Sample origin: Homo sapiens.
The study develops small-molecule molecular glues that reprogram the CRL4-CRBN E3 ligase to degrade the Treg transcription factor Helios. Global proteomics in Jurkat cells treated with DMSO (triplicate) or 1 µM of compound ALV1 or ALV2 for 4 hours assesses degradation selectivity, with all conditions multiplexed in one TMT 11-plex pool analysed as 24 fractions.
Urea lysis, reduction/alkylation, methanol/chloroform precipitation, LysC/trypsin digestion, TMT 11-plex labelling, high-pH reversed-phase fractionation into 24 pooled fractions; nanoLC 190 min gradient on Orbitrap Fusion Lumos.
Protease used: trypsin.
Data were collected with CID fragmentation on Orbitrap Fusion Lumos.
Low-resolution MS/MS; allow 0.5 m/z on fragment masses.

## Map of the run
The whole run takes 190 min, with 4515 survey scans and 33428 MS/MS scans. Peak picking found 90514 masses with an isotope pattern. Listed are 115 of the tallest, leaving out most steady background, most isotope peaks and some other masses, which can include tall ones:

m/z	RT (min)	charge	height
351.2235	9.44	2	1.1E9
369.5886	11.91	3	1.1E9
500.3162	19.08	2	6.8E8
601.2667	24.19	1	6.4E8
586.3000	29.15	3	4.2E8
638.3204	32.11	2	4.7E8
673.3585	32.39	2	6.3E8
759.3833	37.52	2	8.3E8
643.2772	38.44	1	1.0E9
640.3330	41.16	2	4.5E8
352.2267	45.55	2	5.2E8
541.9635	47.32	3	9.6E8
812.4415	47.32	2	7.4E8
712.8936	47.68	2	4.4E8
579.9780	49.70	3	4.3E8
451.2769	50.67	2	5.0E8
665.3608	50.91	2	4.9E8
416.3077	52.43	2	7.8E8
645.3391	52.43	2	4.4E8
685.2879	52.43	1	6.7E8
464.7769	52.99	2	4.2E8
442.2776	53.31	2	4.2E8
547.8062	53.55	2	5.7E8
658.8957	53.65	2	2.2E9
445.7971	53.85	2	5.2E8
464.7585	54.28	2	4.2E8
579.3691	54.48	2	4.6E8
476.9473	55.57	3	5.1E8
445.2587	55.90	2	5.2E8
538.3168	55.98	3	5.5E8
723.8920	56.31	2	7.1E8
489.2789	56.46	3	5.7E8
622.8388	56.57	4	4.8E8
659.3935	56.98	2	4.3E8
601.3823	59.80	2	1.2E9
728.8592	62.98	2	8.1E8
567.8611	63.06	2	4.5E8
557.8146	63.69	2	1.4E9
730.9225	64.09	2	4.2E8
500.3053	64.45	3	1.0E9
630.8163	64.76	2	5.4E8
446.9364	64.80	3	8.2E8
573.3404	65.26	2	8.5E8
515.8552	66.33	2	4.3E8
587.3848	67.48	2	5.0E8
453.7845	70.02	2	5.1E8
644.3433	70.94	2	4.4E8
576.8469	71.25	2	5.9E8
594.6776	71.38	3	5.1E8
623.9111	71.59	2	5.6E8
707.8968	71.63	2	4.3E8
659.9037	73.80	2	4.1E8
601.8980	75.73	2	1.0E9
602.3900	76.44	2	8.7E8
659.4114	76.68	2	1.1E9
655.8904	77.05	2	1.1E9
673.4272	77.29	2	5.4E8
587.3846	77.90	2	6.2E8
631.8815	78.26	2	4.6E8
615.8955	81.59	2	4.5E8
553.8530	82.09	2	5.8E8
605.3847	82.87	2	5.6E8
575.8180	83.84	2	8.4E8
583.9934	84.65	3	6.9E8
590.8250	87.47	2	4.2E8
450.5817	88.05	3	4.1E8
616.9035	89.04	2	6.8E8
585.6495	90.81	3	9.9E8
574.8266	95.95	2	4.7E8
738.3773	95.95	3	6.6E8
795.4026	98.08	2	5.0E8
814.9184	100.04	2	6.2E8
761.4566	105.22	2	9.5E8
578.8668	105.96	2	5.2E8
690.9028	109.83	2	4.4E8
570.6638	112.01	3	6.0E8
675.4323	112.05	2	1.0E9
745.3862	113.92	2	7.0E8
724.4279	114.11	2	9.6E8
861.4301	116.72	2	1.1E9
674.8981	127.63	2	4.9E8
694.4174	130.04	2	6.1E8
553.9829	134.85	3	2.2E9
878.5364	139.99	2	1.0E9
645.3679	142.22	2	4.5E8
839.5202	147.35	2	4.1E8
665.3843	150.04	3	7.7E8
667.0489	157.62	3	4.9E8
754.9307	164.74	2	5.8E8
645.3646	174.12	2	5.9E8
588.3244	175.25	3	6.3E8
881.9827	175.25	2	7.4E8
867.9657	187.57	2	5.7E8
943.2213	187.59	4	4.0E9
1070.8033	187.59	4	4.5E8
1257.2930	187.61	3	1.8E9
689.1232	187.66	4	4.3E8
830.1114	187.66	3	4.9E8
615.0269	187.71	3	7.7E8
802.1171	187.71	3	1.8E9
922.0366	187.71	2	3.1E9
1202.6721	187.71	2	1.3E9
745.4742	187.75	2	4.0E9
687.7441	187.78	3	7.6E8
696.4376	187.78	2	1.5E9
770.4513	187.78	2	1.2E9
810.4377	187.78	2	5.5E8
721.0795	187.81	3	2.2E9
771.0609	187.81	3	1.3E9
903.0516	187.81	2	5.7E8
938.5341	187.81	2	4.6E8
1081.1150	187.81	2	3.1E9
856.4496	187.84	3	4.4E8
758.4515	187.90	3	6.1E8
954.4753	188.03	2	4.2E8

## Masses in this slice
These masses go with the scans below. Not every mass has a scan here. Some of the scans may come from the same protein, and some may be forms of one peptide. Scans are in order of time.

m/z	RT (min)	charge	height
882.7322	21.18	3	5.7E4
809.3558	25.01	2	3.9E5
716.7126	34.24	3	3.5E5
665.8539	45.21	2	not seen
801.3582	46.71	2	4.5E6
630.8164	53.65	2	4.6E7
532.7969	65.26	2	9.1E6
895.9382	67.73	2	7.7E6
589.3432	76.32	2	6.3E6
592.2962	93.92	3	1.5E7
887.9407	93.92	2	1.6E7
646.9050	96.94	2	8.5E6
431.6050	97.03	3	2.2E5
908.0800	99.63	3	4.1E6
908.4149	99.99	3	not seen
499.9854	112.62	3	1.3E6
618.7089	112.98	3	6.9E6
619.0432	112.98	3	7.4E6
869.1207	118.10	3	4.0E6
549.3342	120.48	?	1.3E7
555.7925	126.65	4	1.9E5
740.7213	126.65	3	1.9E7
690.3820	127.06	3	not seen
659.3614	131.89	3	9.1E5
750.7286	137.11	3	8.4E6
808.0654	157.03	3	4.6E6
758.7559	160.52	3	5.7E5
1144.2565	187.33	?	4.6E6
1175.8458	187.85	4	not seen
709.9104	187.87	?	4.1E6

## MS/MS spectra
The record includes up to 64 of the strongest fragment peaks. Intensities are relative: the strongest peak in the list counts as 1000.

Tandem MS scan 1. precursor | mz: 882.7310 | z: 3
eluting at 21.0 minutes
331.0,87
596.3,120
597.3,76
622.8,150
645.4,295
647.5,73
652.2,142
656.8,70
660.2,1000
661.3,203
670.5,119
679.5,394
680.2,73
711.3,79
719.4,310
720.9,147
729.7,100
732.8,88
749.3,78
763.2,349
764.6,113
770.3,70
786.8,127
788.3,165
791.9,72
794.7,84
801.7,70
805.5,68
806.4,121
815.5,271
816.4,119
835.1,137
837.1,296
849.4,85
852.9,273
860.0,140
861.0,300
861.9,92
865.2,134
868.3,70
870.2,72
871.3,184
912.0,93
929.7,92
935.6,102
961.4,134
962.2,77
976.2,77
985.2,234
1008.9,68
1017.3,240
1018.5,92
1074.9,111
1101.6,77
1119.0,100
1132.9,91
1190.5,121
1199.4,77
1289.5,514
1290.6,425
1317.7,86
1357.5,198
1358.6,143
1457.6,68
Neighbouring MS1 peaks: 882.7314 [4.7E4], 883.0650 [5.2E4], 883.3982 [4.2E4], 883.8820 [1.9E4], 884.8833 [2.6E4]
Ion assignments:
660.2: y6+
788.3: y7+ +Q
1017.3: y10+ +GGS[Formyl]
1357.5: y14+
679.5: y14++
719.4: b5+
1289.5: b11+
1457.6: b13+ +PA
815.5: b15++ +AT
929.7: b18++ +GGS[Formyl]
770.3: y7-H2O+
749.3: y16-H2O++
871.3: y18-H2O++
806.4: b15-H2O++
729.7: y15++ or b13++
661.3: y6+ isotope
1290.6: b11+ isotope
1358.6: y14+ isotope
Hits:
- [TMT6plex]-SEDGTPAEDGTPAATGGS[Formyl]QPPSM[Oxidation]GR 35%
Protein: Myb-binding protein 1A (MYBBP1A, Q9BQG0), if the peptide is right

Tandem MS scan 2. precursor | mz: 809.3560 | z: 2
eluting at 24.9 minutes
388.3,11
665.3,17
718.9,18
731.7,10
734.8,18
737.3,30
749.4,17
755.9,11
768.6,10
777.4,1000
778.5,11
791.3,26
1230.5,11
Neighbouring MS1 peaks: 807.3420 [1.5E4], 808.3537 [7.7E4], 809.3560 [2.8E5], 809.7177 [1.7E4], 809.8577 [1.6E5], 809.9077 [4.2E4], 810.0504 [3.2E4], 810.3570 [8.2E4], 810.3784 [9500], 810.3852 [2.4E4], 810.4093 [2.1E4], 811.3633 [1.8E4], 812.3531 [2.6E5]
Ion assignments:
388.3: y4+
665.3: b3+ +[TMT6plex]-M[Oxidation]C[Carbamidomethyl]Q
1230.5: b7+
Hits:
- [TMT6plex]-M[Oxidation]C[Carbamidomethyl]QFC[Carbamidomethyl]EEAAAR 60%
Protein: Phosphatidylinositol 4,5-bisphosphate 3-kinase catalytic subunit delta isoform (PIK3CD, O00329), if the peptide is right

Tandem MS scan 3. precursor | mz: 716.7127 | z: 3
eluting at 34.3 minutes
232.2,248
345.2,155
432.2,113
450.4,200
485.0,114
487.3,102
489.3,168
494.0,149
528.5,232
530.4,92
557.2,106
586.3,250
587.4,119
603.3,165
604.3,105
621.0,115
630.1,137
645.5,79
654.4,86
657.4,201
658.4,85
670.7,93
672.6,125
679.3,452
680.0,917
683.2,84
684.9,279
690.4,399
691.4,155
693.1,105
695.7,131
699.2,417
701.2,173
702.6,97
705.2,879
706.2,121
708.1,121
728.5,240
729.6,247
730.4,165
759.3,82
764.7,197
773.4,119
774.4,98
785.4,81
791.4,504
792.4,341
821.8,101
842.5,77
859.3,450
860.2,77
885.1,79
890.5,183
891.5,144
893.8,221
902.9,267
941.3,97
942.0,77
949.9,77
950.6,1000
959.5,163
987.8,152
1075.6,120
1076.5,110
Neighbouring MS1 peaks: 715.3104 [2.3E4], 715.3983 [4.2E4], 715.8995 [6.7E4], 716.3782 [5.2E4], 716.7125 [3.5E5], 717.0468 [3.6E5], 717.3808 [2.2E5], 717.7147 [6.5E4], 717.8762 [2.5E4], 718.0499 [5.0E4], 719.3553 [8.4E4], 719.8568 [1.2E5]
Ion assignments:
232.2: y2+ +GR
345.2: y3+ +I
432.2: y4+ +S
489.3: y5+ +G
603.3: y6+ +N
690.4: y7+ +S
791.4: y8+ +T
890.5: y9+ +V
1075.6: y11+ +GQ
487.3: b3+ +[TMT6plex]-SAV
586.3: b4+ +V
657.4: b5+ +A
728.5: b6+ +A
785.4: b7+ +G
842.5: b8+ +G
630.1: b13++
679.3: b14++ +V
859.3: b18++
902.9: b19++ +S
959.5: b20++ +I
987.8: b21++ +G
621.0: b13-H2O++
949.9: b20-H2O++
773.4: b16++ or y8-H2O+
587.4: b4+ isotope
658.4: b5+ isotope
691.4: y7+ isotope
Hits:
- [TMT6plex]-SAVVAAGGGSSGQVTSNGSIGR 99%
Protein: Putative lipid scramblase CLPTM1 (CLPTM1, O96005)

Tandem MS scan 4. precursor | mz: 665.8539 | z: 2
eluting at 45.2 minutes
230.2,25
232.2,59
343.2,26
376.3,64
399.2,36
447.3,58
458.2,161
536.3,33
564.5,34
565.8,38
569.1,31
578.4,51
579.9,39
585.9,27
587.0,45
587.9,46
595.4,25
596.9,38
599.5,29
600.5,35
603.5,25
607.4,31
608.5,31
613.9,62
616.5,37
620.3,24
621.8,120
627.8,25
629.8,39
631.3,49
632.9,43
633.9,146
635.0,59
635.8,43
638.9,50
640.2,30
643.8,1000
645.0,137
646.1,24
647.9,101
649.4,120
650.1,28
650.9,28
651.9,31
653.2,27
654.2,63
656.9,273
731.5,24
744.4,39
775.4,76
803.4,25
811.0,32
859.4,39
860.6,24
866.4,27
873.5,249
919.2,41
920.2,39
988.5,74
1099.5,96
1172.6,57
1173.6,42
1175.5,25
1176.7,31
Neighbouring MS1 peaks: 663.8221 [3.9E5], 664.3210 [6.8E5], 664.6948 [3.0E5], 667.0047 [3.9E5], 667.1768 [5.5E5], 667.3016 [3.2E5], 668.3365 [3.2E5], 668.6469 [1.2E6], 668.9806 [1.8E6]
Ion assignments:
232.2: y2+ +GR
458.2: y4+ +PE
988.5: y8+
343.2: b1+ +[TMT6plex]-I
631.3: b3+ +C[Carbamidomethyl]Q
744.4: b4+ +L
873.5: b5+ +E
1099.5: b7+ +PE
656.9: prec-H2O++
Hits:
- [TMT6plex]-IC[Carbamidomethyl]QLEPEGR 95%
Protein: Nesprin-3 (SYNE3, Q6ZMZ3)

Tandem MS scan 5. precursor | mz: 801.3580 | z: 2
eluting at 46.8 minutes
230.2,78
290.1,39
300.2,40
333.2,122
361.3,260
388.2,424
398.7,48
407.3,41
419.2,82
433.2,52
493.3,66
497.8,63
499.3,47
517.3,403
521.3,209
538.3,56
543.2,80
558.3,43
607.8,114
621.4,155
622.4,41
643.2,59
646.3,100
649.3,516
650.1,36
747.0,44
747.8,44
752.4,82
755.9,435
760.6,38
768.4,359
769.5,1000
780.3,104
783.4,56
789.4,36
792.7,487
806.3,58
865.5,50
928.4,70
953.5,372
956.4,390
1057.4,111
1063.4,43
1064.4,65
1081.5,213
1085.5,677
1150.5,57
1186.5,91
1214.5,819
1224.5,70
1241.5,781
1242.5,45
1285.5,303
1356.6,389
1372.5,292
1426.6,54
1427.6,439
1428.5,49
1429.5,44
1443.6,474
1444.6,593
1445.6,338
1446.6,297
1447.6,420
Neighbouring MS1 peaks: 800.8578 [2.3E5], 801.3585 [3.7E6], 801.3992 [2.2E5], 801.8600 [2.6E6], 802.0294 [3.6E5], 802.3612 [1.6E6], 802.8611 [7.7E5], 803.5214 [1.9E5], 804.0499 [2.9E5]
Ion assignments:
388.2: y4+
517.3: y5+ +E
646.3: y6+ +E
806.3: y7+ +C[Carbamidomethyl]
953.5: y8+ +F
1081.5: y9+ +Q
1241.5: y10+ +C[Carbamidomethyl]
361.3: b1+ +[TMT6plex]-M
521.3: b2+ +C[Carbamidomethyl]
649.3: b3+ +Q
956.4: b5+ +FC[Carbamidomethyl]
1085.5: b6+ +E
1214.5: b7+ +E
1285.5: b8+ +A
1356.6: b9+ +A
1427.6: b10+ +A
300.2: y3-NH3+
499.3: y5-H2O+
789.4: y7-NH3+
1063.4: y9-H2O+
1064.4: y9-NH3+
1224.5: y10-NH3+
333.2: a1+
493.3: a2+
621.4: a3+
768.4: a4+
928.4: a5+
1057.4: a6+
1186.5: a7+
792.7: prec-H2O++
1242.5: y10+ isotope
1428.5: b10+ isotope
Hits:
- [TMT6plex]-MC[Carbamidomethyl]QFC[Carbamidomethyl]EEAAAR 99%
Protein: Phosphatidylinositol 4,5-bisphosphate 3-kinase catalytic subunit delta isoform (PIK3CD, O00329)

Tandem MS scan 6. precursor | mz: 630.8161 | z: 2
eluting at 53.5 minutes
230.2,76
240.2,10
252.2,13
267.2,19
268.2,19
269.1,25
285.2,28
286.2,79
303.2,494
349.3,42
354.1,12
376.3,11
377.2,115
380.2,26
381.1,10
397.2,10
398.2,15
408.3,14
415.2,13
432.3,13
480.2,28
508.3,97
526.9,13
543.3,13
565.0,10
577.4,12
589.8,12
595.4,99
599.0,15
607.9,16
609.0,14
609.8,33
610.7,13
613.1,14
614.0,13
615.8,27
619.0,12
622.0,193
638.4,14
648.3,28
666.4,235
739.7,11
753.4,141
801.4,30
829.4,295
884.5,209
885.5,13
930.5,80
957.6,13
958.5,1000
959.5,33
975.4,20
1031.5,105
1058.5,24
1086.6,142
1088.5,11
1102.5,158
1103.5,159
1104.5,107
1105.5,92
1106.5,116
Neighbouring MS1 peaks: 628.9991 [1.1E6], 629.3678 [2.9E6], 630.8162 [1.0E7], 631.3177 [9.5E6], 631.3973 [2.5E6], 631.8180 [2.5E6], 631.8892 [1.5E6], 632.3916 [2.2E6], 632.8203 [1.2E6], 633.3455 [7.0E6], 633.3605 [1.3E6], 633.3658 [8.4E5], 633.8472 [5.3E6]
Ion assignments:
303.2: y2+ +QR
753.4: y6+
884.5: y7+ +M
508.3: b2+ +[TMT6plex]-FM
829.4: b5+ +SAY
958.5: b6+ +E
1086.6: b7+ +Q
285.2: y2-H2O+
286.2: y2-NH3+
349.3: a1+
480.2: a2+
801.4: a5+
930.5: a6+
1058.5: a7+
377.2: b1+ or y6++
595.4: b3+ or y4+
666.4: y5+ or b4+
622.0: prec-H2O++
885.5: y7+ isotope
959.5: b6+ isotope
Hits:
- [TMT6plex]-FMSAYEQR 99%
Protein: Splicing factor 3A subunit 2 (SF3A2, Q15428)

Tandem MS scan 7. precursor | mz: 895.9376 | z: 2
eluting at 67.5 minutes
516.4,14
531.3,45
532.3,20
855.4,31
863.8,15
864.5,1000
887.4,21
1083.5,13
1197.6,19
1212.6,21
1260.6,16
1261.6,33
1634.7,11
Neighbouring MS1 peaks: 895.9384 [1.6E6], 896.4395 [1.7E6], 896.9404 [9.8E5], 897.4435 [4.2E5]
Ion assignments:
1260.6: y9+
531.3: b2+ +[TMT6plex]-WD
532.3: b2+ isotope
Hits:
- [TMT6plex]-WDYSATEEGM[Oxidation]K[TMT6plex] 60%
Protein: Lariat debranching enzyme (DBR1, Q9UK59), if the peptide is right

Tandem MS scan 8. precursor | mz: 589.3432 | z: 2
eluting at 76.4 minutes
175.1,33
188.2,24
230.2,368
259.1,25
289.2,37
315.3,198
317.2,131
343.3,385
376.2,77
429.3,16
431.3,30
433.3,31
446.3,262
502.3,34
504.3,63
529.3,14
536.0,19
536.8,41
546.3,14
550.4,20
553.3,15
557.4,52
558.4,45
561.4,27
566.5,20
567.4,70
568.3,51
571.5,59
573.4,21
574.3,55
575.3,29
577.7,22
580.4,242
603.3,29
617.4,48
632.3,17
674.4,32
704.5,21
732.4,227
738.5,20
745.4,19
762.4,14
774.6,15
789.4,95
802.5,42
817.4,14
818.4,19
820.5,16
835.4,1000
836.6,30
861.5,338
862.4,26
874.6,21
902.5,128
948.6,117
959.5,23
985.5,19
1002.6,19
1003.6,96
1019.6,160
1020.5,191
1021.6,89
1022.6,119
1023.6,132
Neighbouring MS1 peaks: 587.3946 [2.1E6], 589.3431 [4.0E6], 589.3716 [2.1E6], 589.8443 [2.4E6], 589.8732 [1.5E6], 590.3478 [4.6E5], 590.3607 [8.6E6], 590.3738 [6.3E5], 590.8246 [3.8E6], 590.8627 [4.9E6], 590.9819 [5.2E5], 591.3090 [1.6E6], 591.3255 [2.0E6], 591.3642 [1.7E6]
Ion assignments:
175.1: y1+ +R
446.3: y4+ +GLT
835.4: y7+ +PYE
343.3: b1+ +[TMT6plex]-L
603.3: b3+ +PY
732.4: b4+ +E
789.4: b5+ +G
902.5: b6+ +L
1003.6: b7+ +T
259.1: y2-NH3+
557.4: y5-H2O+
985.5: b7-H2O+
315.3: a1+
704.5: a4+
874.6: a6+
580.4: prec-H2O++
836.6: y7+ isotope
Hits:
- [TMT6plex]-LPYEGLTR 99%
Protein: Intermembrane lipid transfer protein VPS13B (VPS13B, Q7Z7G8)

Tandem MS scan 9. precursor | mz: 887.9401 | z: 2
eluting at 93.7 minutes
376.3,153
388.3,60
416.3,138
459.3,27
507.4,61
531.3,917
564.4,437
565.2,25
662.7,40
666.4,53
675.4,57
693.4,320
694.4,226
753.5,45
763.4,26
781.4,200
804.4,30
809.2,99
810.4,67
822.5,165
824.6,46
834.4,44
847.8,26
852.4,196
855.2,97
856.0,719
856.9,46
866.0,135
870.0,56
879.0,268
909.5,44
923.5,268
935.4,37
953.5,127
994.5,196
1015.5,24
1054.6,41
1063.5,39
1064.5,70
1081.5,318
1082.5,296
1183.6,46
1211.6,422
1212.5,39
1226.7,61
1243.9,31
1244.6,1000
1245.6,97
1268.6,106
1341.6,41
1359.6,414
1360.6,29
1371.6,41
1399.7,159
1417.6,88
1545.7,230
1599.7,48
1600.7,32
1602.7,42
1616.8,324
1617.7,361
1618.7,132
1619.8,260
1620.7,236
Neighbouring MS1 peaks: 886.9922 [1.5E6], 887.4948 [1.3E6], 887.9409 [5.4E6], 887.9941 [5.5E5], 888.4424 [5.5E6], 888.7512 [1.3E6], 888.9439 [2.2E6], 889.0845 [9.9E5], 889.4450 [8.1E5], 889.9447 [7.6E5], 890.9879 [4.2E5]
Ion assignments:
376.3: y1+ +K[TMT6plex]
507.4: y2+ +M
564.4: y3+ +G
693.4: y4+ +E
822.5: y5+ +E
923.5: y6+ +T
994.5: y7+ +A
1081.5: y8+ +S
1244.6: y9+ +Y
1359.6: y10+ +D
416.3: b1+ +[TMT6plex]-W
531.3: b2+ +D
694.4: b3+ +Y
781.4: b4+ +S
852.4: b5+ +A
953.5: b6+ +T
1082.5: b7+ +E
1211.6: b8+ +E
1268.6: b9+ +G
1399.7: b10+ +M
675.4: y4-H2O+
804.4: y5-H2O+
1063.5: y8-H2O+
1226.7: y9-H2O+
1341.6: y10-H2O+
763.4: b4-H2O+
834.4: b5-H2O+
935.4: b6-H2O+
388.3: a1+
666.4: a3+
753.5: a4+
1054.6: a7+
1183.6: a8+
1371.6: a10+
879.0: prec-H2O++
1212.5: b8+ isotope
1245.6: y9+ isotope
1360.6: y10+ isotope
Hits:
- [TMT6plex]-WDYSATEEGMK[TMT6plex] 99%
Protein: Lariat debranching enzyme (DBR1, Q9UK59)

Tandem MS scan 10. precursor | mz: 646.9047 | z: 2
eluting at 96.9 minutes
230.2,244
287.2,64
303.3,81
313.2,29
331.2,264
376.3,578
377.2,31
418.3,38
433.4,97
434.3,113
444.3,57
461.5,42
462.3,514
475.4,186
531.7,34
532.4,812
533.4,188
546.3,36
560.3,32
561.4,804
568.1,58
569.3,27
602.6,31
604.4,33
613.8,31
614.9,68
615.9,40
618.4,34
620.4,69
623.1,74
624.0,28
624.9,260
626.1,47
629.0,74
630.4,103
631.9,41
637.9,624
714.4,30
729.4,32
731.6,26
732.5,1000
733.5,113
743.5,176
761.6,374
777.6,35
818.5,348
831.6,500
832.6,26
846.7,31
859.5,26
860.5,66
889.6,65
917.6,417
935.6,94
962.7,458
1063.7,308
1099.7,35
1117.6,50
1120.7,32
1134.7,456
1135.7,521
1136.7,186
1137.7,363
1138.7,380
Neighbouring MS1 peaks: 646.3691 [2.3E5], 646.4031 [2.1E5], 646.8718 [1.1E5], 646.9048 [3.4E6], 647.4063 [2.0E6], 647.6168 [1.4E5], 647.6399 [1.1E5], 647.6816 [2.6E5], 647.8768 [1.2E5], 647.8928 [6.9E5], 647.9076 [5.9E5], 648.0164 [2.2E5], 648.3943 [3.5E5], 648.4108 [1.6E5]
Ion assignments:
376.3: y1+ +K[TMT6plex]
475.4: y2+ +V
532.4: y3+ +G
732.5: y5+ +SL
831.6: y6+ +V
962.7: y7+ +M
331.2: b1+ +[TMT6plex]-T
462.3: b2+ +M
561.4: b3+ +V
761.6: b5+ +SL
818.5: b6+ +G
917.6: b7+ +V
444.3: b2-H2O+
630.4: b4-H2O+
743.5: b5-H2O+
303.3: a1+
434.3: a2+
620.4: a4+
889.6: a7+
637.9: prec-H2O++
377.2: y1+ isotope
733.5: y5+ isotope
832.6: y6+ isotope
Hits:
- [TMT6plex]-TMVSLGVK[TMT6plex] 99%
Protein: General transcription factor IIH subunit 1 (GTF2H1, P32780)

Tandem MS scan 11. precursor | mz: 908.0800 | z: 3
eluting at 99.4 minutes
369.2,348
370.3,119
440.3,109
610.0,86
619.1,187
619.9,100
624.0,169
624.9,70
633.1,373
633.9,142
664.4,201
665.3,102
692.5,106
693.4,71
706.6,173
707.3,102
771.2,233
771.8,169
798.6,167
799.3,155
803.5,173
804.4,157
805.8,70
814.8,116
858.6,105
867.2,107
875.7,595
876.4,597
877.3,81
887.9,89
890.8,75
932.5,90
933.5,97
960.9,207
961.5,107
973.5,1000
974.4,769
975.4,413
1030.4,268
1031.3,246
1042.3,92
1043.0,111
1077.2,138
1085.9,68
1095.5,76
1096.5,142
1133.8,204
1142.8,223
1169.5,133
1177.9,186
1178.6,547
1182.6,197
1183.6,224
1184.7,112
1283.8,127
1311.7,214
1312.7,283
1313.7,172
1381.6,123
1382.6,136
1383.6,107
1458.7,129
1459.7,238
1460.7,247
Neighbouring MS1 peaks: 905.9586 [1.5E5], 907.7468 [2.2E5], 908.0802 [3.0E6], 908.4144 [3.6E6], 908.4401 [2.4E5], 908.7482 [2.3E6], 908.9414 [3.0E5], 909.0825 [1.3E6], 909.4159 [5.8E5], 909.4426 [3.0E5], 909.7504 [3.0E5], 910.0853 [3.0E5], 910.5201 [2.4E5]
Ion assignments:
369.2: y3+ +PPR
440.3: y4+ +A
803.5: y7+ +YSL
932.5: y8+ +E
1095.5: y9+ +Y
1182.6: y10+ +S
1311.7: y11+ +E
1458.7: y12+ +F
798.6: y13++ +H
875.7: y15++ +GP
664.4: b4+
973.5: b7+ +PPD
633.1: b10++ +GPH
706.6: b11++ +F
771.2: b12++ +E
960.9: b15++ +SYE
1042.3: b16++ +Y
1085.9: b17++ +S
1177.9: b19++ +LA
1030.4: b8+ or y18++
370.3: y3+ isotope
665.3: b4+ isotope
974.4: b7+ isotope
Hits:
- [TMT6plex]-GGC[Carbamidomethyl]C[Carbamidomethyl]PPDGPHFESYEYSLAPPR 99%
Protein: Zinc finger CCCH domain-containing protein 10 (ZC3H10, Q96K80)

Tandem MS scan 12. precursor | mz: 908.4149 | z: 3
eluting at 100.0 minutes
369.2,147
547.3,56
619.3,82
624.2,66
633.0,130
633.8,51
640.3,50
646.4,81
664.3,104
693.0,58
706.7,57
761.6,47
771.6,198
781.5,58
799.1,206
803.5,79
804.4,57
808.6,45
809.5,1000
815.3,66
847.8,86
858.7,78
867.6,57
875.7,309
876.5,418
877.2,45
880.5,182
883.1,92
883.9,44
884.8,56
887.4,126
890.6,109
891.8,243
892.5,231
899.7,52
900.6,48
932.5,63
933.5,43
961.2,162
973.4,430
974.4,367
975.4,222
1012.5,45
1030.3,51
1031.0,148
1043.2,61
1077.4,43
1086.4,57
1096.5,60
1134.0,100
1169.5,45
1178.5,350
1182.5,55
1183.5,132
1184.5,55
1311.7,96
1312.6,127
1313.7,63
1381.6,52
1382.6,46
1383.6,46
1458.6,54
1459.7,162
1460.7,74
Ion assignments:
369.2: y3+ +PPR
640.3: y6+ +SLA
803.5: y7+ +Y
932.5: y8+ +E
1182.5: y10+ +SY
1311.7: y11+ +E
1458.6: y12+ +F
875.7: y15++ +GPH
664.3: b4+
973.4: b7+ +PPD
1030.3: b8+ +G
633.0: b10++ +PH
646.4: b4-H2O+
1012.5: b8-H2O+
933.5: y8+ isotope
Hits:
- [TMT6plex]-GGC[Carbamidomethyl]C[Carbamidomethyl]PPDGPHFESYEYSLAPPR selected as M+1 99%
Protein: Zinc finger CCCH domain-containing protein 10 (ZC3H10, Q96K80)

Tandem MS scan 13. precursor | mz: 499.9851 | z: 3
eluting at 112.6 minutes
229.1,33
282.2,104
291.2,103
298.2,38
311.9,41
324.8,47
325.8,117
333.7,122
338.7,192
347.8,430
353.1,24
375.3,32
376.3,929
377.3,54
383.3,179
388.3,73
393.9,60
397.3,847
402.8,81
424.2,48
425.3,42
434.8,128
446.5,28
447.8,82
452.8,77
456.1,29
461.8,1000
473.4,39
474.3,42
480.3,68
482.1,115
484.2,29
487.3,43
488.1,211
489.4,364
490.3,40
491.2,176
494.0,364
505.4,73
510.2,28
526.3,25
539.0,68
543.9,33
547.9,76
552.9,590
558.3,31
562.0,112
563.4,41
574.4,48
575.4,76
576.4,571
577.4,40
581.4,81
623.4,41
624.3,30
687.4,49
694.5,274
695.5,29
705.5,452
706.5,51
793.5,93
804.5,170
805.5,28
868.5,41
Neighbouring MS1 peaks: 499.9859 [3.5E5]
Ion assignments:
376.3: y1+ +K[TMT6plex]
489.4: y2+ +L
576.4: y3+ +S
705.5: y4+ +E
804.5: y5+ +V
402.8: y5++
480.3: b2+ +[TMT6plex]-IH
581.4: b3+ +T
291.2: b3++
694.5: b4+ +L
347.8: b4++
793.5: b5+ +V
397.3: b5++
461.8: b6++ +E
505.4: b7++ +S
562.0: b8++ +L
558.3: y3-H2O+
687.4: y4-H2O+
338.7: b4-H2O++
552.9: b8-H2O++
494.0: prec-H2O+++
377.3: y1+ isotope
490.3: y2+ isotope
577.4: y3+ isotope
695.5: b4+ isotope
706.5: y4+ isotope
805.5: y5+ isotope
Hits:
- [TMT6plex]-IHTLVESLK[TMT6plex] 99%
Protein: Intermembrane lipid transfer protein VPS13B (VPS13B, Q7Z7G8)

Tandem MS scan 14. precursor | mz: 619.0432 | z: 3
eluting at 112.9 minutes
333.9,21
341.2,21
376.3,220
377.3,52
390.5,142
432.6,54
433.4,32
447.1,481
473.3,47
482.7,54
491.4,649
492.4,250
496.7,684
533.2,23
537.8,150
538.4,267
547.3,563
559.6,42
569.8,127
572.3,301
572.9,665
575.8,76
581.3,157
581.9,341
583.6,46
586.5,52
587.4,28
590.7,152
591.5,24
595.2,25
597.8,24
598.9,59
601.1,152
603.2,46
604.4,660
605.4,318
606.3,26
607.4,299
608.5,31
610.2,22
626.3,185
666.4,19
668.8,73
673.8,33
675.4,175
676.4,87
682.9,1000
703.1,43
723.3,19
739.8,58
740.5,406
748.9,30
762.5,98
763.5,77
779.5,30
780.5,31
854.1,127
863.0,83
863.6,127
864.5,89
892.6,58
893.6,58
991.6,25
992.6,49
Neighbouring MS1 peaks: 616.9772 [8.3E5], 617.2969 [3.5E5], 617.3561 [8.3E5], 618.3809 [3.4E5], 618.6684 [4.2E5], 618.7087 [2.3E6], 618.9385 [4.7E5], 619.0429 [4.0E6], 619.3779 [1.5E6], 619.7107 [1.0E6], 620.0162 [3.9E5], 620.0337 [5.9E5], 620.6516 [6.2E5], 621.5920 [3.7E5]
Ion assignments:
376.3: y1+ +K[TMT6plex]
491.4: y2+ +D
604.4: y3+ +I
675.4: y4+ +A
762.5: y5+ +S
863.6: y6+ +T
538.4: y8++ +LV
666.4: b4+
779.5: b5+ +I
390.5: b5++
892.6: b6+ +L
447.1: b6++
991.6: b7+ +V
496.7: b7++
547.3: b8++ +T
590.7: b9++ +S
626.3: b10++ +A
682.9: b11++ +I
581.3: b9-H2O++
377.3: y1+ isotope
492.4: y2+ isotope
605.4: y3+ isotope
676.4: y4+ isotope
864.5: y6+ isotope
Hits:
- [TMT6plex]-IHGEILVTSAIDK[TMT6plex] selected as M+1 99%
Protein: Threonine--tRNA ligase 2, cytoplasmic (TARS3, A2RTX5)

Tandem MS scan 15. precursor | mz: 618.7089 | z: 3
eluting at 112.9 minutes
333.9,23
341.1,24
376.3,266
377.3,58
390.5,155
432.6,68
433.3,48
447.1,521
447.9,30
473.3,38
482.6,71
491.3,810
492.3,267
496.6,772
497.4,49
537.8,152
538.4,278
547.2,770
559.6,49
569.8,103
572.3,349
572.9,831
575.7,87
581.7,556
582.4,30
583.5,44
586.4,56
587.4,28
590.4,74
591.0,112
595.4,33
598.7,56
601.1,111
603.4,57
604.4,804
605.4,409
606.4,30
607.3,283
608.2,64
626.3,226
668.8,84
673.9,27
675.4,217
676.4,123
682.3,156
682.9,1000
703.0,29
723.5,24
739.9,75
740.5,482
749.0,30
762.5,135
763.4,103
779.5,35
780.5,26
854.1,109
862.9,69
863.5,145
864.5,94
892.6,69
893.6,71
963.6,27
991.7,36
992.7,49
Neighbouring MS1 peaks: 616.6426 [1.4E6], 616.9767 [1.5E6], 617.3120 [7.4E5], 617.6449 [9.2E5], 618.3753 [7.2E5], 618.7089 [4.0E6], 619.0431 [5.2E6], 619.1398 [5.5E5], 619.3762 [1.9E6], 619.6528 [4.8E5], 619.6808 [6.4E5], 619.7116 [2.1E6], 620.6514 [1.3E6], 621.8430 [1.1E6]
Ion assignments:
376.3: y1+ +K[TMT6plex]
491.3: y2+ +D
604.4: y3+ +I
675.4: y4+ +A
762.5: y5+ +S
863.5: y6+ +T
538.4: y8++ +LV
779.5: b5+
390.5: b5++
892.6: b6+ +L
447.1: b6++
991.7: b7+ +V
496.6: b7++
547.2: b8++ +T
590.4: b9++ +S
626.3: b10++ +A
682.3: b11++ +I
377.3: y1+ isotope
492.3: y2+ isotope
605.4: y3+ isotope
676.4: y4+ isotope
864.5: y6+ isotope
Hits:
- [TMT6plex]-IHGEILVTSAIDK[TMT6plex] 99%
Protein: Threonine--tRNA ligase 2, cytoplasmic (TARS3, A2RTX5)

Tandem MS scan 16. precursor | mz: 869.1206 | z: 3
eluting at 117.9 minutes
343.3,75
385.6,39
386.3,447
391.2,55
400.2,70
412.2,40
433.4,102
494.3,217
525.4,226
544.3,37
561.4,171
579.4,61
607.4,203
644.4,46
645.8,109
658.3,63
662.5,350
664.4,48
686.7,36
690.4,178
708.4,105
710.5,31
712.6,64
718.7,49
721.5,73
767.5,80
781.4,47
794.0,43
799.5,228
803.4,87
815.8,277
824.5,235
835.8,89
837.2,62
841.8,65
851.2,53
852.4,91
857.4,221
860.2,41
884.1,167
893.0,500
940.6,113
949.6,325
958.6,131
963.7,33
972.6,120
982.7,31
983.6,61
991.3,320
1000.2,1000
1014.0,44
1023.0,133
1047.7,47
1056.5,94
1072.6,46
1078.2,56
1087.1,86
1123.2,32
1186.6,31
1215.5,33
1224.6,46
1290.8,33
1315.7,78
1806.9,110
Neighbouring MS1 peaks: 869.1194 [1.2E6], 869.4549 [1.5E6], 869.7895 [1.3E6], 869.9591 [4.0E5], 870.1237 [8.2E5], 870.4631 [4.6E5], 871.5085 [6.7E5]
Ion assignments:
433.4: y2+ +GK[TMT6plex]
561.4: y3+ +Q
662.5: y4+ +T
799.5: y5+ +H
400.2: y5++
983.6: y7+ +LA
1290.8: y10+ +GSY
645.8: y10++
710.5: y11++ +E
767.5: y12++ +N
824.5: y13++ +N
893.0: y14++ +H
949.6: y15++ +L
1000.2: y16++ +T
1056.5: y17++ +L
343.3: b1+ +[TMT6plex]-L
494.3: b2+ +C[Trioxidation]
607.4: b3+ +L
708.4: b4+ +T
958.6: b6+ +LH
1072.6: b7+ +N
1186.6: b8+ +N
1315.7: b9+ +E
658.3: b9++
686.7: b10++ +G
1806.9: b14+
972.6: b15++ +H
1023.0: b16++ +T
1087.1: b17++ +Q
544.3: y3-NH3+
644.4: y4-H2O+
781.4: y5-H2O+
884.1: y14-H2O++
991.3: y16-H2O++
1047.7: y17-H2O++
1123.2: y18-H2O++
690.4: b4-H2O+
721.5: b11-H2O++
963.7: b15-H2O++
1014.0: b16-H2O++
1078.2: b17-H2O++
579.4: a3+
940.6: b6-H2O+ or y15-H2O++
Hits:
- [TMT6plex]-LC[Trioxidation]LTLHNNEGSYLAHTQGK[TMT6plex] 90%
Protein: Splicing factor 3A subunit 2 (SF3A2, Q15428)

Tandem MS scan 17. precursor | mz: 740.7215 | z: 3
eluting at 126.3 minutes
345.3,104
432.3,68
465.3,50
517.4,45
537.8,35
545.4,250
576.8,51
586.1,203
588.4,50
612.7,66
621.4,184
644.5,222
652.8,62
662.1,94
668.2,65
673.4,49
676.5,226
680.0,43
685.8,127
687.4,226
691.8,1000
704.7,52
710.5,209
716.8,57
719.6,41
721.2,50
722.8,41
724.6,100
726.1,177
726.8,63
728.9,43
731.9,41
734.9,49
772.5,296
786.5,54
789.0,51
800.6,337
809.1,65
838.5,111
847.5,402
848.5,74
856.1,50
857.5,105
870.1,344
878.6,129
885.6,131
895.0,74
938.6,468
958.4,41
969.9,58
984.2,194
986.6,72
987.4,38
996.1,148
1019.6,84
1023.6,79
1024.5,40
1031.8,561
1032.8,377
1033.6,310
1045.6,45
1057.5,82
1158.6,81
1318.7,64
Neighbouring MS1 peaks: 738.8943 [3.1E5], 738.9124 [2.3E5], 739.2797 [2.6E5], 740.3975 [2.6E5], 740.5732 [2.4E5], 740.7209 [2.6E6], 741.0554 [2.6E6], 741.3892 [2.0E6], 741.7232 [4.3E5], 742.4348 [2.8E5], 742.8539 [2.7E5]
Ion assignments:
465.3: y4+
621.4: y5+ +R
847.5: y7+ +PE
537.8: y9++ +AR
588.4: y10++ +T
789.0: y13++ +QLC[Carbamidomethyl]
838.5: y14++ +V
895.0: y15++ +I
938.6: y16++ +S
345.3: b1+ +[TMT6plex]-D
432.3: b2+ +S
545.4: b3+ +I
644.5: b4+ +V
772.5: b5+ +Q
885.6: b6+ +L
1045.6: b7+ +C[Carbamidomethyl]
687.4: b10++ +TAR
800.6: b12++ +PE
878.6: b13++ +R
586.1: b13+++
662.1: b15+++ +PM
685.8: b16+++ +A
986.6: y8-NH3+
1158.6: y10-NH3+
1318.7: y11-NH3+
517.4: a3+
848.5: y7+ isotope
987.4: y8-NH3+ isotope
Hits:
- [TMT6plex]-DSIVQLC[Carbamidomethyl]TARPERPMAF 99%
Protein: cAMP-dependent protein kinase type I-alpha regulatory subunit (PRKAR1A, P10644)

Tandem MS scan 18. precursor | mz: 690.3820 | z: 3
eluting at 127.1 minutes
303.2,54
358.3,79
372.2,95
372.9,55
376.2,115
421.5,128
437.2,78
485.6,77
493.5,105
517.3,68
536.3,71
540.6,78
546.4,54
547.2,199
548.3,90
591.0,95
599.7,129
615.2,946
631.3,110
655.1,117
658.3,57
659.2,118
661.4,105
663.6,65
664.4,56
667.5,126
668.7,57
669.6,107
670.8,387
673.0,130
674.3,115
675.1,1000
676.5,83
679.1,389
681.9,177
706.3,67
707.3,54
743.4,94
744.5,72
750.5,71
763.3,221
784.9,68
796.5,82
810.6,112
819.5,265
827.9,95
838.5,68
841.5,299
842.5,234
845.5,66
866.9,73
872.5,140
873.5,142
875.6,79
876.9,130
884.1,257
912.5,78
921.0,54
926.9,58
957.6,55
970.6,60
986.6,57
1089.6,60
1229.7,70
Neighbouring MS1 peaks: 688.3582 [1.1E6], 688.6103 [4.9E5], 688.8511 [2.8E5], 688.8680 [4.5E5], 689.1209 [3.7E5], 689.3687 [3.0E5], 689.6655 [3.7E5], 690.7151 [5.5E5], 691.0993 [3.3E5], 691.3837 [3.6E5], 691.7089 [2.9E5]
Ion assignments:
303.2: y2+ +QR
517.3: y4+ +TL
631.3: y5+ +N
841.5: y7+ +PL
421.5: y7++
970.6: y8+ +E
599.7: y10++ +LN
547.2: b3+ +[TMT6plex]-VAM[Oxidation]
743.4: b5+ +PV
872.5: b6+ +E
493.5: b7++ +L
615.2: b9++ +NE
827.9: b13++
884.1: b14++ +L
957.6: a7+
372.2: a2+ or b5++
548.3: b3+ isotope
Hits:
- [TMT6plex]-VAM[Oxidation]PVELNEPLNTLQR 99%
Protein: Oxysterol-binding protein-related protein 3 (OSBPL3, Q9H4L5)

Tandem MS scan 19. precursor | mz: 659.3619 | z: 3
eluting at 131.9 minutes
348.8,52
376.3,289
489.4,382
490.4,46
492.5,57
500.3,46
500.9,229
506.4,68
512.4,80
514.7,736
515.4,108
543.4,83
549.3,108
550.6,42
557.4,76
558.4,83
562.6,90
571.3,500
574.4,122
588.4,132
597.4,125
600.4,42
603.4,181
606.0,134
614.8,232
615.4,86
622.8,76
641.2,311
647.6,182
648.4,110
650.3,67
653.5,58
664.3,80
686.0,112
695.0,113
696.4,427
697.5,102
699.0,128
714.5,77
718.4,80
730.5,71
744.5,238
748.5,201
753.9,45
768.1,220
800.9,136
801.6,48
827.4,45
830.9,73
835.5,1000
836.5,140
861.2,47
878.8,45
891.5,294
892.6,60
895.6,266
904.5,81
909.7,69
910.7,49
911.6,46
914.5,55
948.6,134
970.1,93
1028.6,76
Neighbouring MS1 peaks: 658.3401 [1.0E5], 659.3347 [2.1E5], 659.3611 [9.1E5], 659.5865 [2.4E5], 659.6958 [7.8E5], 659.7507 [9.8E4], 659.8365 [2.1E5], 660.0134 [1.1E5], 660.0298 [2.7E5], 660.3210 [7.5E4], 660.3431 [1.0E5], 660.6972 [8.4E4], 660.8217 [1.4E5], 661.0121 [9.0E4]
Ion assignments:
376.3: y1+ +K[TMT6plex]
489.4: y2+ +I
588.4: y3+ +V
748.5: y4+ +C[Carbamidomethyl]
835.5: y5+ +S
948.6: y6+ +I
543.4: y7++ +H
600.4: y8++ +N
714.5: y10++ +DL
549.3: b3+ +[TMT6plex]-FGD
664.3: b4+ +D
891.5: b6+ +LN
1028.6: b7+ +H
514.7: b7++
571.3: b8++ +I
614.8: b9++ +S
695.0: b10++ +C[Carbamidomethyl]
744.5: b11++ +V
730.5: y4-H2O+
606.0: b9-H2O++
686.0: b10-H2O++
800.9: b12++ or y12++
490.4: y2+ isotope
836.5: y5+ isotope
892.6: b6+ isotope
Hits:
- [TMT6plex]-FGDDLNHISC[Carbamidomethyl]VIK[TMT6plex] 99%
Protein: BPTF-associated chromatin complex component 1 (BACC1, Q8IXM2)

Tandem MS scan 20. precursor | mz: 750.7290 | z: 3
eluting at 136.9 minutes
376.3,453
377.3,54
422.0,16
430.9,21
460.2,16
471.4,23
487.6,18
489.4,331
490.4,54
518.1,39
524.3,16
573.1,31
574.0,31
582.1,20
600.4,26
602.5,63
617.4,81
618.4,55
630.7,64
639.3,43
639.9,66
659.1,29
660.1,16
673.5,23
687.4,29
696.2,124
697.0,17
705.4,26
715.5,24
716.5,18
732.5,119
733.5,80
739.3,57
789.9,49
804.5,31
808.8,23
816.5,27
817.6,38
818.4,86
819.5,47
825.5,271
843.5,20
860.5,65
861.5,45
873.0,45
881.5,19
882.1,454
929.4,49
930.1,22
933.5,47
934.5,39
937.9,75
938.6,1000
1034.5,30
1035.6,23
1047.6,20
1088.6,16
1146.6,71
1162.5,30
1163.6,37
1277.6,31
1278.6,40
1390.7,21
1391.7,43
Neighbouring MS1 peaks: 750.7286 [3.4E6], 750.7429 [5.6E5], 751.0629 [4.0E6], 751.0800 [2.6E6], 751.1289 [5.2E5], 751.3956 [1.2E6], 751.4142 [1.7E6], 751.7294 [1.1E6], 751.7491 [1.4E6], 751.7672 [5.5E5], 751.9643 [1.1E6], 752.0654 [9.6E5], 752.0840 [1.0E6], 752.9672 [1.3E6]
Ion assignments:
376.3: y1+ +K[TMT6plex]
489.4: y2+ +L
617.4: y3+ +Q
732.5: y4+ +D
860.5: y5+ +Q
430.9: y5++
1088.6: y7+ +DL
705.4: b4+
818.4: b5+ +L
933.5: b6+ +D
1034.5: b7+ +T
1162.5: b8+ +Q
1277.6: b9+ +D
1390.7: b10+ +L
696.2: b10++
471.4: y2-H2O+
843.5: y5-NH3+
377.3: y1+ isotope
490.4: y2+ isotope
819.5: b5+ isotope
861.5: y5+ isotope
1035.6: b7+ isotope
Hits:
- [TMT6plex]-DLC[Carbamidomethyl]SLDTQDLQDQLK[TMT6plex] 99%
Protein: TRAF3-interacting JNK-activating modulator (TRAF3IP3, Q9Y228)

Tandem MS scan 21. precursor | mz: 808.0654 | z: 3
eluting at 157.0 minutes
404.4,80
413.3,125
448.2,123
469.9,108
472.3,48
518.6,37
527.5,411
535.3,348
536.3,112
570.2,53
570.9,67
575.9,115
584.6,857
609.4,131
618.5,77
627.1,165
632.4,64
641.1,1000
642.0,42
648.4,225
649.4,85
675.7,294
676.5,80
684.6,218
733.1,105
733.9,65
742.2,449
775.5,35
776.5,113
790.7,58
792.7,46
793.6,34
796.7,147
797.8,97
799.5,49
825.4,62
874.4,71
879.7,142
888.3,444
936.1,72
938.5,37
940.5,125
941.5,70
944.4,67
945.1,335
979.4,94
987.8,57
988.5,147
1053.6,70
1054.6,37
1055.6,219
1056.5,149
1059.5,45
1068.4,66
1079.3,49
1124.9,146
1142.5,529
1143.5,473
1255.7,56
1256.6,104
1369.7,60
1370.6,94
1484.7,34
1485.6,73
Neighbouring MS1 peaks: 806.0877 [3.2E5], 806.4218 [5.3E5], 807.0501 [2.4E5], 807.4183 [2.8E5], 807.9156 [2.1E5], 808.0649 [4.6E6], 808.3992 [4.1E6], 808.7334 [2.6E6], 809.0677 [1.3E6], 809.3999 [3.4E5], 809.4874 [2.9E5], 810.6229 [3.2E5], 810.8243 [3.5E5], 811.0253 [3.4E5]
Ion assignments:
448.2: y3+ +C[Carbamidomethyl]LR
535.3: y4+ +S
648.4: y5+ +L
940.5: y7+ +EY
1055.6: y8+ +D
1142.5: y9+ +S
1255.7: y10+ +L
1369.7: y11+ +N
1484.7: y12+ +D
799.5: y13++ +L
472.3: b2+ +[TMT6plex]-EL
609.4: b3+ +H
825.4: b5+ +SE
413.3: b5++
938.5: b6+ +L
469.9: b6++
1053.6: b7+ +D
527.5: b7++
584.6: b8++ +N
641.1: b9++ +L
684.6: b10++ +S
742.2: b11++ +D
888.3: b13++ +EY
1124.9: b17++
733.1: b11-H2O++
536.3: y4+ isotope
649.4: y5+ isotope
941.5: y7+ isotope
1054.6: b7+ isotope
1056.5: y8+ isotope
1143.5: y9+ isotope
Hits:
- [TMT6plex]-ELHSELDNLSDEYLSC[Carbamidomethyl]LR 99%
Protein: TRAF3-interacting JNK-activating modulator (TRAF3IP3, Q9Y228)

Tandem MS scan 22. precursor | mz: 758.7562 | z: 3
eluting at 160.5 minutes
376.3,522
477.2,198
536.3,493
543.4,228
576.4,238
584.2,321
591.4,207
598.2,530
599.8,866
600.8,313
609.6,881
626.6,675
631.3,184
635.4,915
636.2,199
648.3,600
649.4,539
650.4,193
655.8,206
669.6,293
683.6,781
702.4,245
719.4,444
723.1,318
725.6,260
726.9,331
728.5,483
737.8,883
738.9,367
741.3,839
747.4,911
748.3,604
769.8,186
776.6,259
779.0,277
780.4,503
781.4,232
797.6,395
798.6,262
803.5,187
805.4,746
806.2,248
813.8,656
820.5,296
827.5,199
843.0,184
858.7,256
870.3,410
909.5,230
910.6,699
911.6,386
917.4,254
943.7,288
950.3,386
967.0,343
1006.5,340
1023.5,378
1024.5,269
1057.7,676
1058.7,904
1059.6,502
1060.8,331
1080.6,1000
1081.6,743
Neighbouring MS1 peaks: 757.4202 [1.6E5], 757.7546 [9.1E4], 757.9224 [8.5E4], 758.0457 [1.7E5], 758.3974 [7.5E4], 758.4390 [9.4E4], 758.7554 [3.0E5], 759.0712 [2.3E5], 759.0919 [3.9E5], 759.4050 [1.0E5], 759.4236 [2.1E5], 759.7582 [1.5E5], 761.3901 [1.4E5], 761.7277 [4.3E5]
Ion assignments:
376.3: y1+ +K[TMT6plex]
536.3: y2+ +C[Carbamidomethyl]
649.4: y3+ +L
780.4: y4+ +M
909.5: y5+ +E
1023.5: y6+ +N
1080.6: y7+ +G
609.6: y8++ +H
803.5: y12++
917.4: y14++ +VQ
669.6: b4+
797.6: b6+ +AG
910.6: b7+ +L
1057.7: b8+ +F
598.2: b9++ +H
626.6: b10++ +G
683.6: b11++ +N
813.8: b13++ +EM
870.3: b14++ +L
950.3: b15++ +C[Carbamidomethyl]
631.3: y3-H2O+
650.4: y3+ isotope
781.4: y4+ isotope
798.6: b6+ isotope
911.6: b7+ isotope
1024.5: y6+ isotope
1081.6: y7+ isotope
Hits:
- [TMT6plex]-LVVQAGLFHGNEMLC[Carbamidomethyl]K[TMT6plex] 99%
Protein: Phosphatidylinositol 4,5-bisphosphate 3-kinase catalytic subunit delta isoform (PIK3CD, O00329)

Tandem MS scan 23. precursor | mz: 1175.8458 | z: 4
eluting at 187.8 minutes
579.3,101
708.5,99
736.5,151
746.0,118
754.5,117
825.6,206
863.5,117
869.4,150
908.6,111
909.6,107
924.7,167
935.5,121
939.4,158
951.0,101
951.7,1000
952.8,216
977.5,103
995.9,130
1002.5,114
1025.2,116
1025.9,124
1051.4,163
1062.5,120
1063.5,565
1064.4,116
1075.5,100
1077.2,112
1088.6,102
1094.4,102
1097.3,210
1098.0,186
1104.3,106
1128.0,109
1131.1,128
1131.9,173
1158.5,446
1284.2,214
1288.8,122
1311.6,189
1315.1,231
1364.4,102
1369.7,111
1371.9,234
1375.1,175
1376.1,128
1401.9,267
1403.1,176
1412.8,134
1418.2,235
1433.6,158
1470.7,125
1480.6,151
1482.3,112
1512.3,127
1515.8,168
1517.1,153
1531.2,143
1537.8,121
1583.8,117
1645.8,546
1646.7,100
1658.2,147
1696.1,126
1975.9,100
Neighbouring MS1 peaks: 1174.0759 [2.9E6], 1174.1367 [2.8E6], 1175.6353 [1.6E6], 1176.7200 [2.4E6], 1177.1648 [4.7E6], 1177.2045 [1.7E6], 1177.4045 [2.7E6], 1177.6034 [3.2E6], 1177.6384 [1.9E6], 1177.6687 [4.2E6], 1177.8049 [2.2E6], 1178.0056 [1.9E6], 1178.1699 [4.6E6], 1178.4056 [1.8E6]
Ion assignments: none made
Hits: unidentified

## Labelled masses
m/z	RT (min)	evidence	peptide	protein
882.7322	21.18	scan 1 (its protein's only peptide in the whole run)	[TMT6plex]-SEDGTPAEDGTPAATGGS[Formyl]QPPSM[Oxidation]GR (only a guess)	MYBBP1A, if the peptide is right (rests on one peptide)
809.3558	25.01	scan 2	[TMT6plex]-M[Oxidation]C[Carbamidomethyl]QFC[Carbamidomethyl]EEAAAR (uncertain)	PIK3CD, if the peptide is right
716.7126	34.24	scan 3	[TMT6plex]-SAVVAAGGGSSGQVTSNGSIGR	CLPTM1
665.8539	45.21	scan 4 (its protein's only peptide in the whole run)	[TMT6plex]-IC[Carbamidomethyl]QLEPEGR	SYNE3 (rests on one peptide)
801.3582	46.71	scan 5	[TMT6plex]-MC[Carbamidomethyl]QFC[Carbamidomethyl]EEAAAR	PIK3CD
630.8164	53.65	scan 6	[TMT6plex]-FMSAYEQR	SF3A2
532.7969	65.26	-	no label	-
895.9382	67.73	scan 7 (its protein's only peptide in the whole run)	[TMT6plex]-WDYSATEEGM[Oxidation]K[TMT6plex] (uncertain)	DBR1, if the peptide is right (rests on one peptide)
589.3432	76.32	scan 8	[TMT6plex]-LPYEGLTR	VPS13B
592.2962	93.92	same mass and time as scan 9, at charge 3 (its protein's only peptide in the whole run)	[TMT6plex]-WDYSATEEGMK[TMT6plex]	DBR1 (rests on one peptide)
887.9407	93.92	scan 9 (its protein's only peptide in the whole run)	[TMT6plex]-WDYSATEEGMK[TMT6plex]	DBR1 (rests on one peptide)
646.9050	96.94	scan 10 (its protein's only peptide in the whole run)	[TMT6plex]-TMVSLGVK[TMT6plex]	GTF2H1 (rests on one peptide)
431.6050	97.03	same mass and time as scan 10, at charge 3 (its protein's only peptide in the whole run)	[TMT6plex]-TMVSLGVK[TMT6plex]	GTF2H1 (rests on one peptide)
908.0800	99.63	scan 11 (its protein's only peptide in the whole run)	[TMT6plex]-GGC[Carbamidomethyl]C[Carbamidomethyl]PPDGPHFESYEYSLAPPR	ZC3H10 (rests on one peptide)
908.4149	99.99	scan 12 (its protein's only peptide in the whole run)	[TMT6plex]-GGC[Carbamidomethyl]C[Carbamidomethyl]PPDGPHFESYEYSLAPPR selected as M+1	ZC3H10 (rests on one peptide)
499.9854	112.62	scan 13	[TMT6plex]-IHTLVESLK[TMT6plex]	VPS13B
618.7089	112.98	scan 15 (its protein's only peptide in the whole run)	[TMT6plex]-IHGEILVTSAIDK[TMT6plex]	TARS3 (rests on one peptide)
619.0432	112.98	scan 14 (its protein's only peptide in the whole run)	[TMT6plex]-IHGEILVTSAIDK[TMT6plex] selected as M+1	TARS3 (rests on one peptide)
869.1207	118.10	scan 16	[TMT6plex]-LC[Trioxidation]LTLHNNEGSYLAHTQGK[TMT6plex]	SF3A2
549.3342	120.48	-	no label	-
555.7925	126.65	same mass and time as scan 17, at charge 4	[TMT6plex]-DSIVQLC[Carbamidomethyl]TARPERPMAF	PRKAR1A
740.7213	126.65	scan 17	[TMT6plex]-DSIVQLC[Carbamidomethyl]TARPERPMAF	PRKAR1A
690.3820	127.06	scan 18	[TMT6plex]-VAM[Oxidation]PVELNEPLNTLQR	OSBPL3
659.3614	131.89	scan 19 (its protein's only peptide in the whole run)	[TMT6plex]-FGDDLNHISC[Carbamidomethyl]VIK[TMT6plex]	BACC1 (rests on one peptide)
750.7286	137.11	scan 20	[TMT6plex]-DLC[Carbamidomethyl]SLDTQDLQDQLK[TMT6plex]	TRAF3IP3
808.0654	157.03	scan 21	[TMT6plex]-ELHSELDNLSDEYLSC[Carbamidomethyl]LR	TRAF3IP3
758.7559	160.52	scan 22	[TMT6plex]-LVVQAGLFHGNEMLC[Carbamidomethyl]K[TMT6plex]	PIK3CD
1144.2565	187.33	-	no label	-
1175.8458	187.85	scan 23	no label	-
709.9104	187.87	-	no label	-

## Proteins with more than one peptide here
- Scans 5 and 22: 2 peptides of Phosphatidylinositol 4,5-bisphosphate 3-kinase catalytic subunit delta isoform (PIK3CD, O00329). These scans cover residues 143-153 and 341-356 of its 1044 residues. Scan 2 may belong here too.
- Scans 6 and 16: 2 peptides of Splicing factor 3A subunit 2 (SF3A2, Q15428). These scans cover residues 58-76 and 151-158 of its 464 residues.
- Scans 8 and 13: 2 peptides of Intermembrane lipid transfer protein VPS13B (VPS13B, Q7Z7G8). These scans cover residues 255-263 and 3677-3684 of its 4022 residues.
- Scans 20 and 21: 2 peptides of TRAF3-interacting JNK-activating modulator (TRAF3IP3, Q9Y228). These scans cover residues 386-400 and 486-503 of its 551 residues.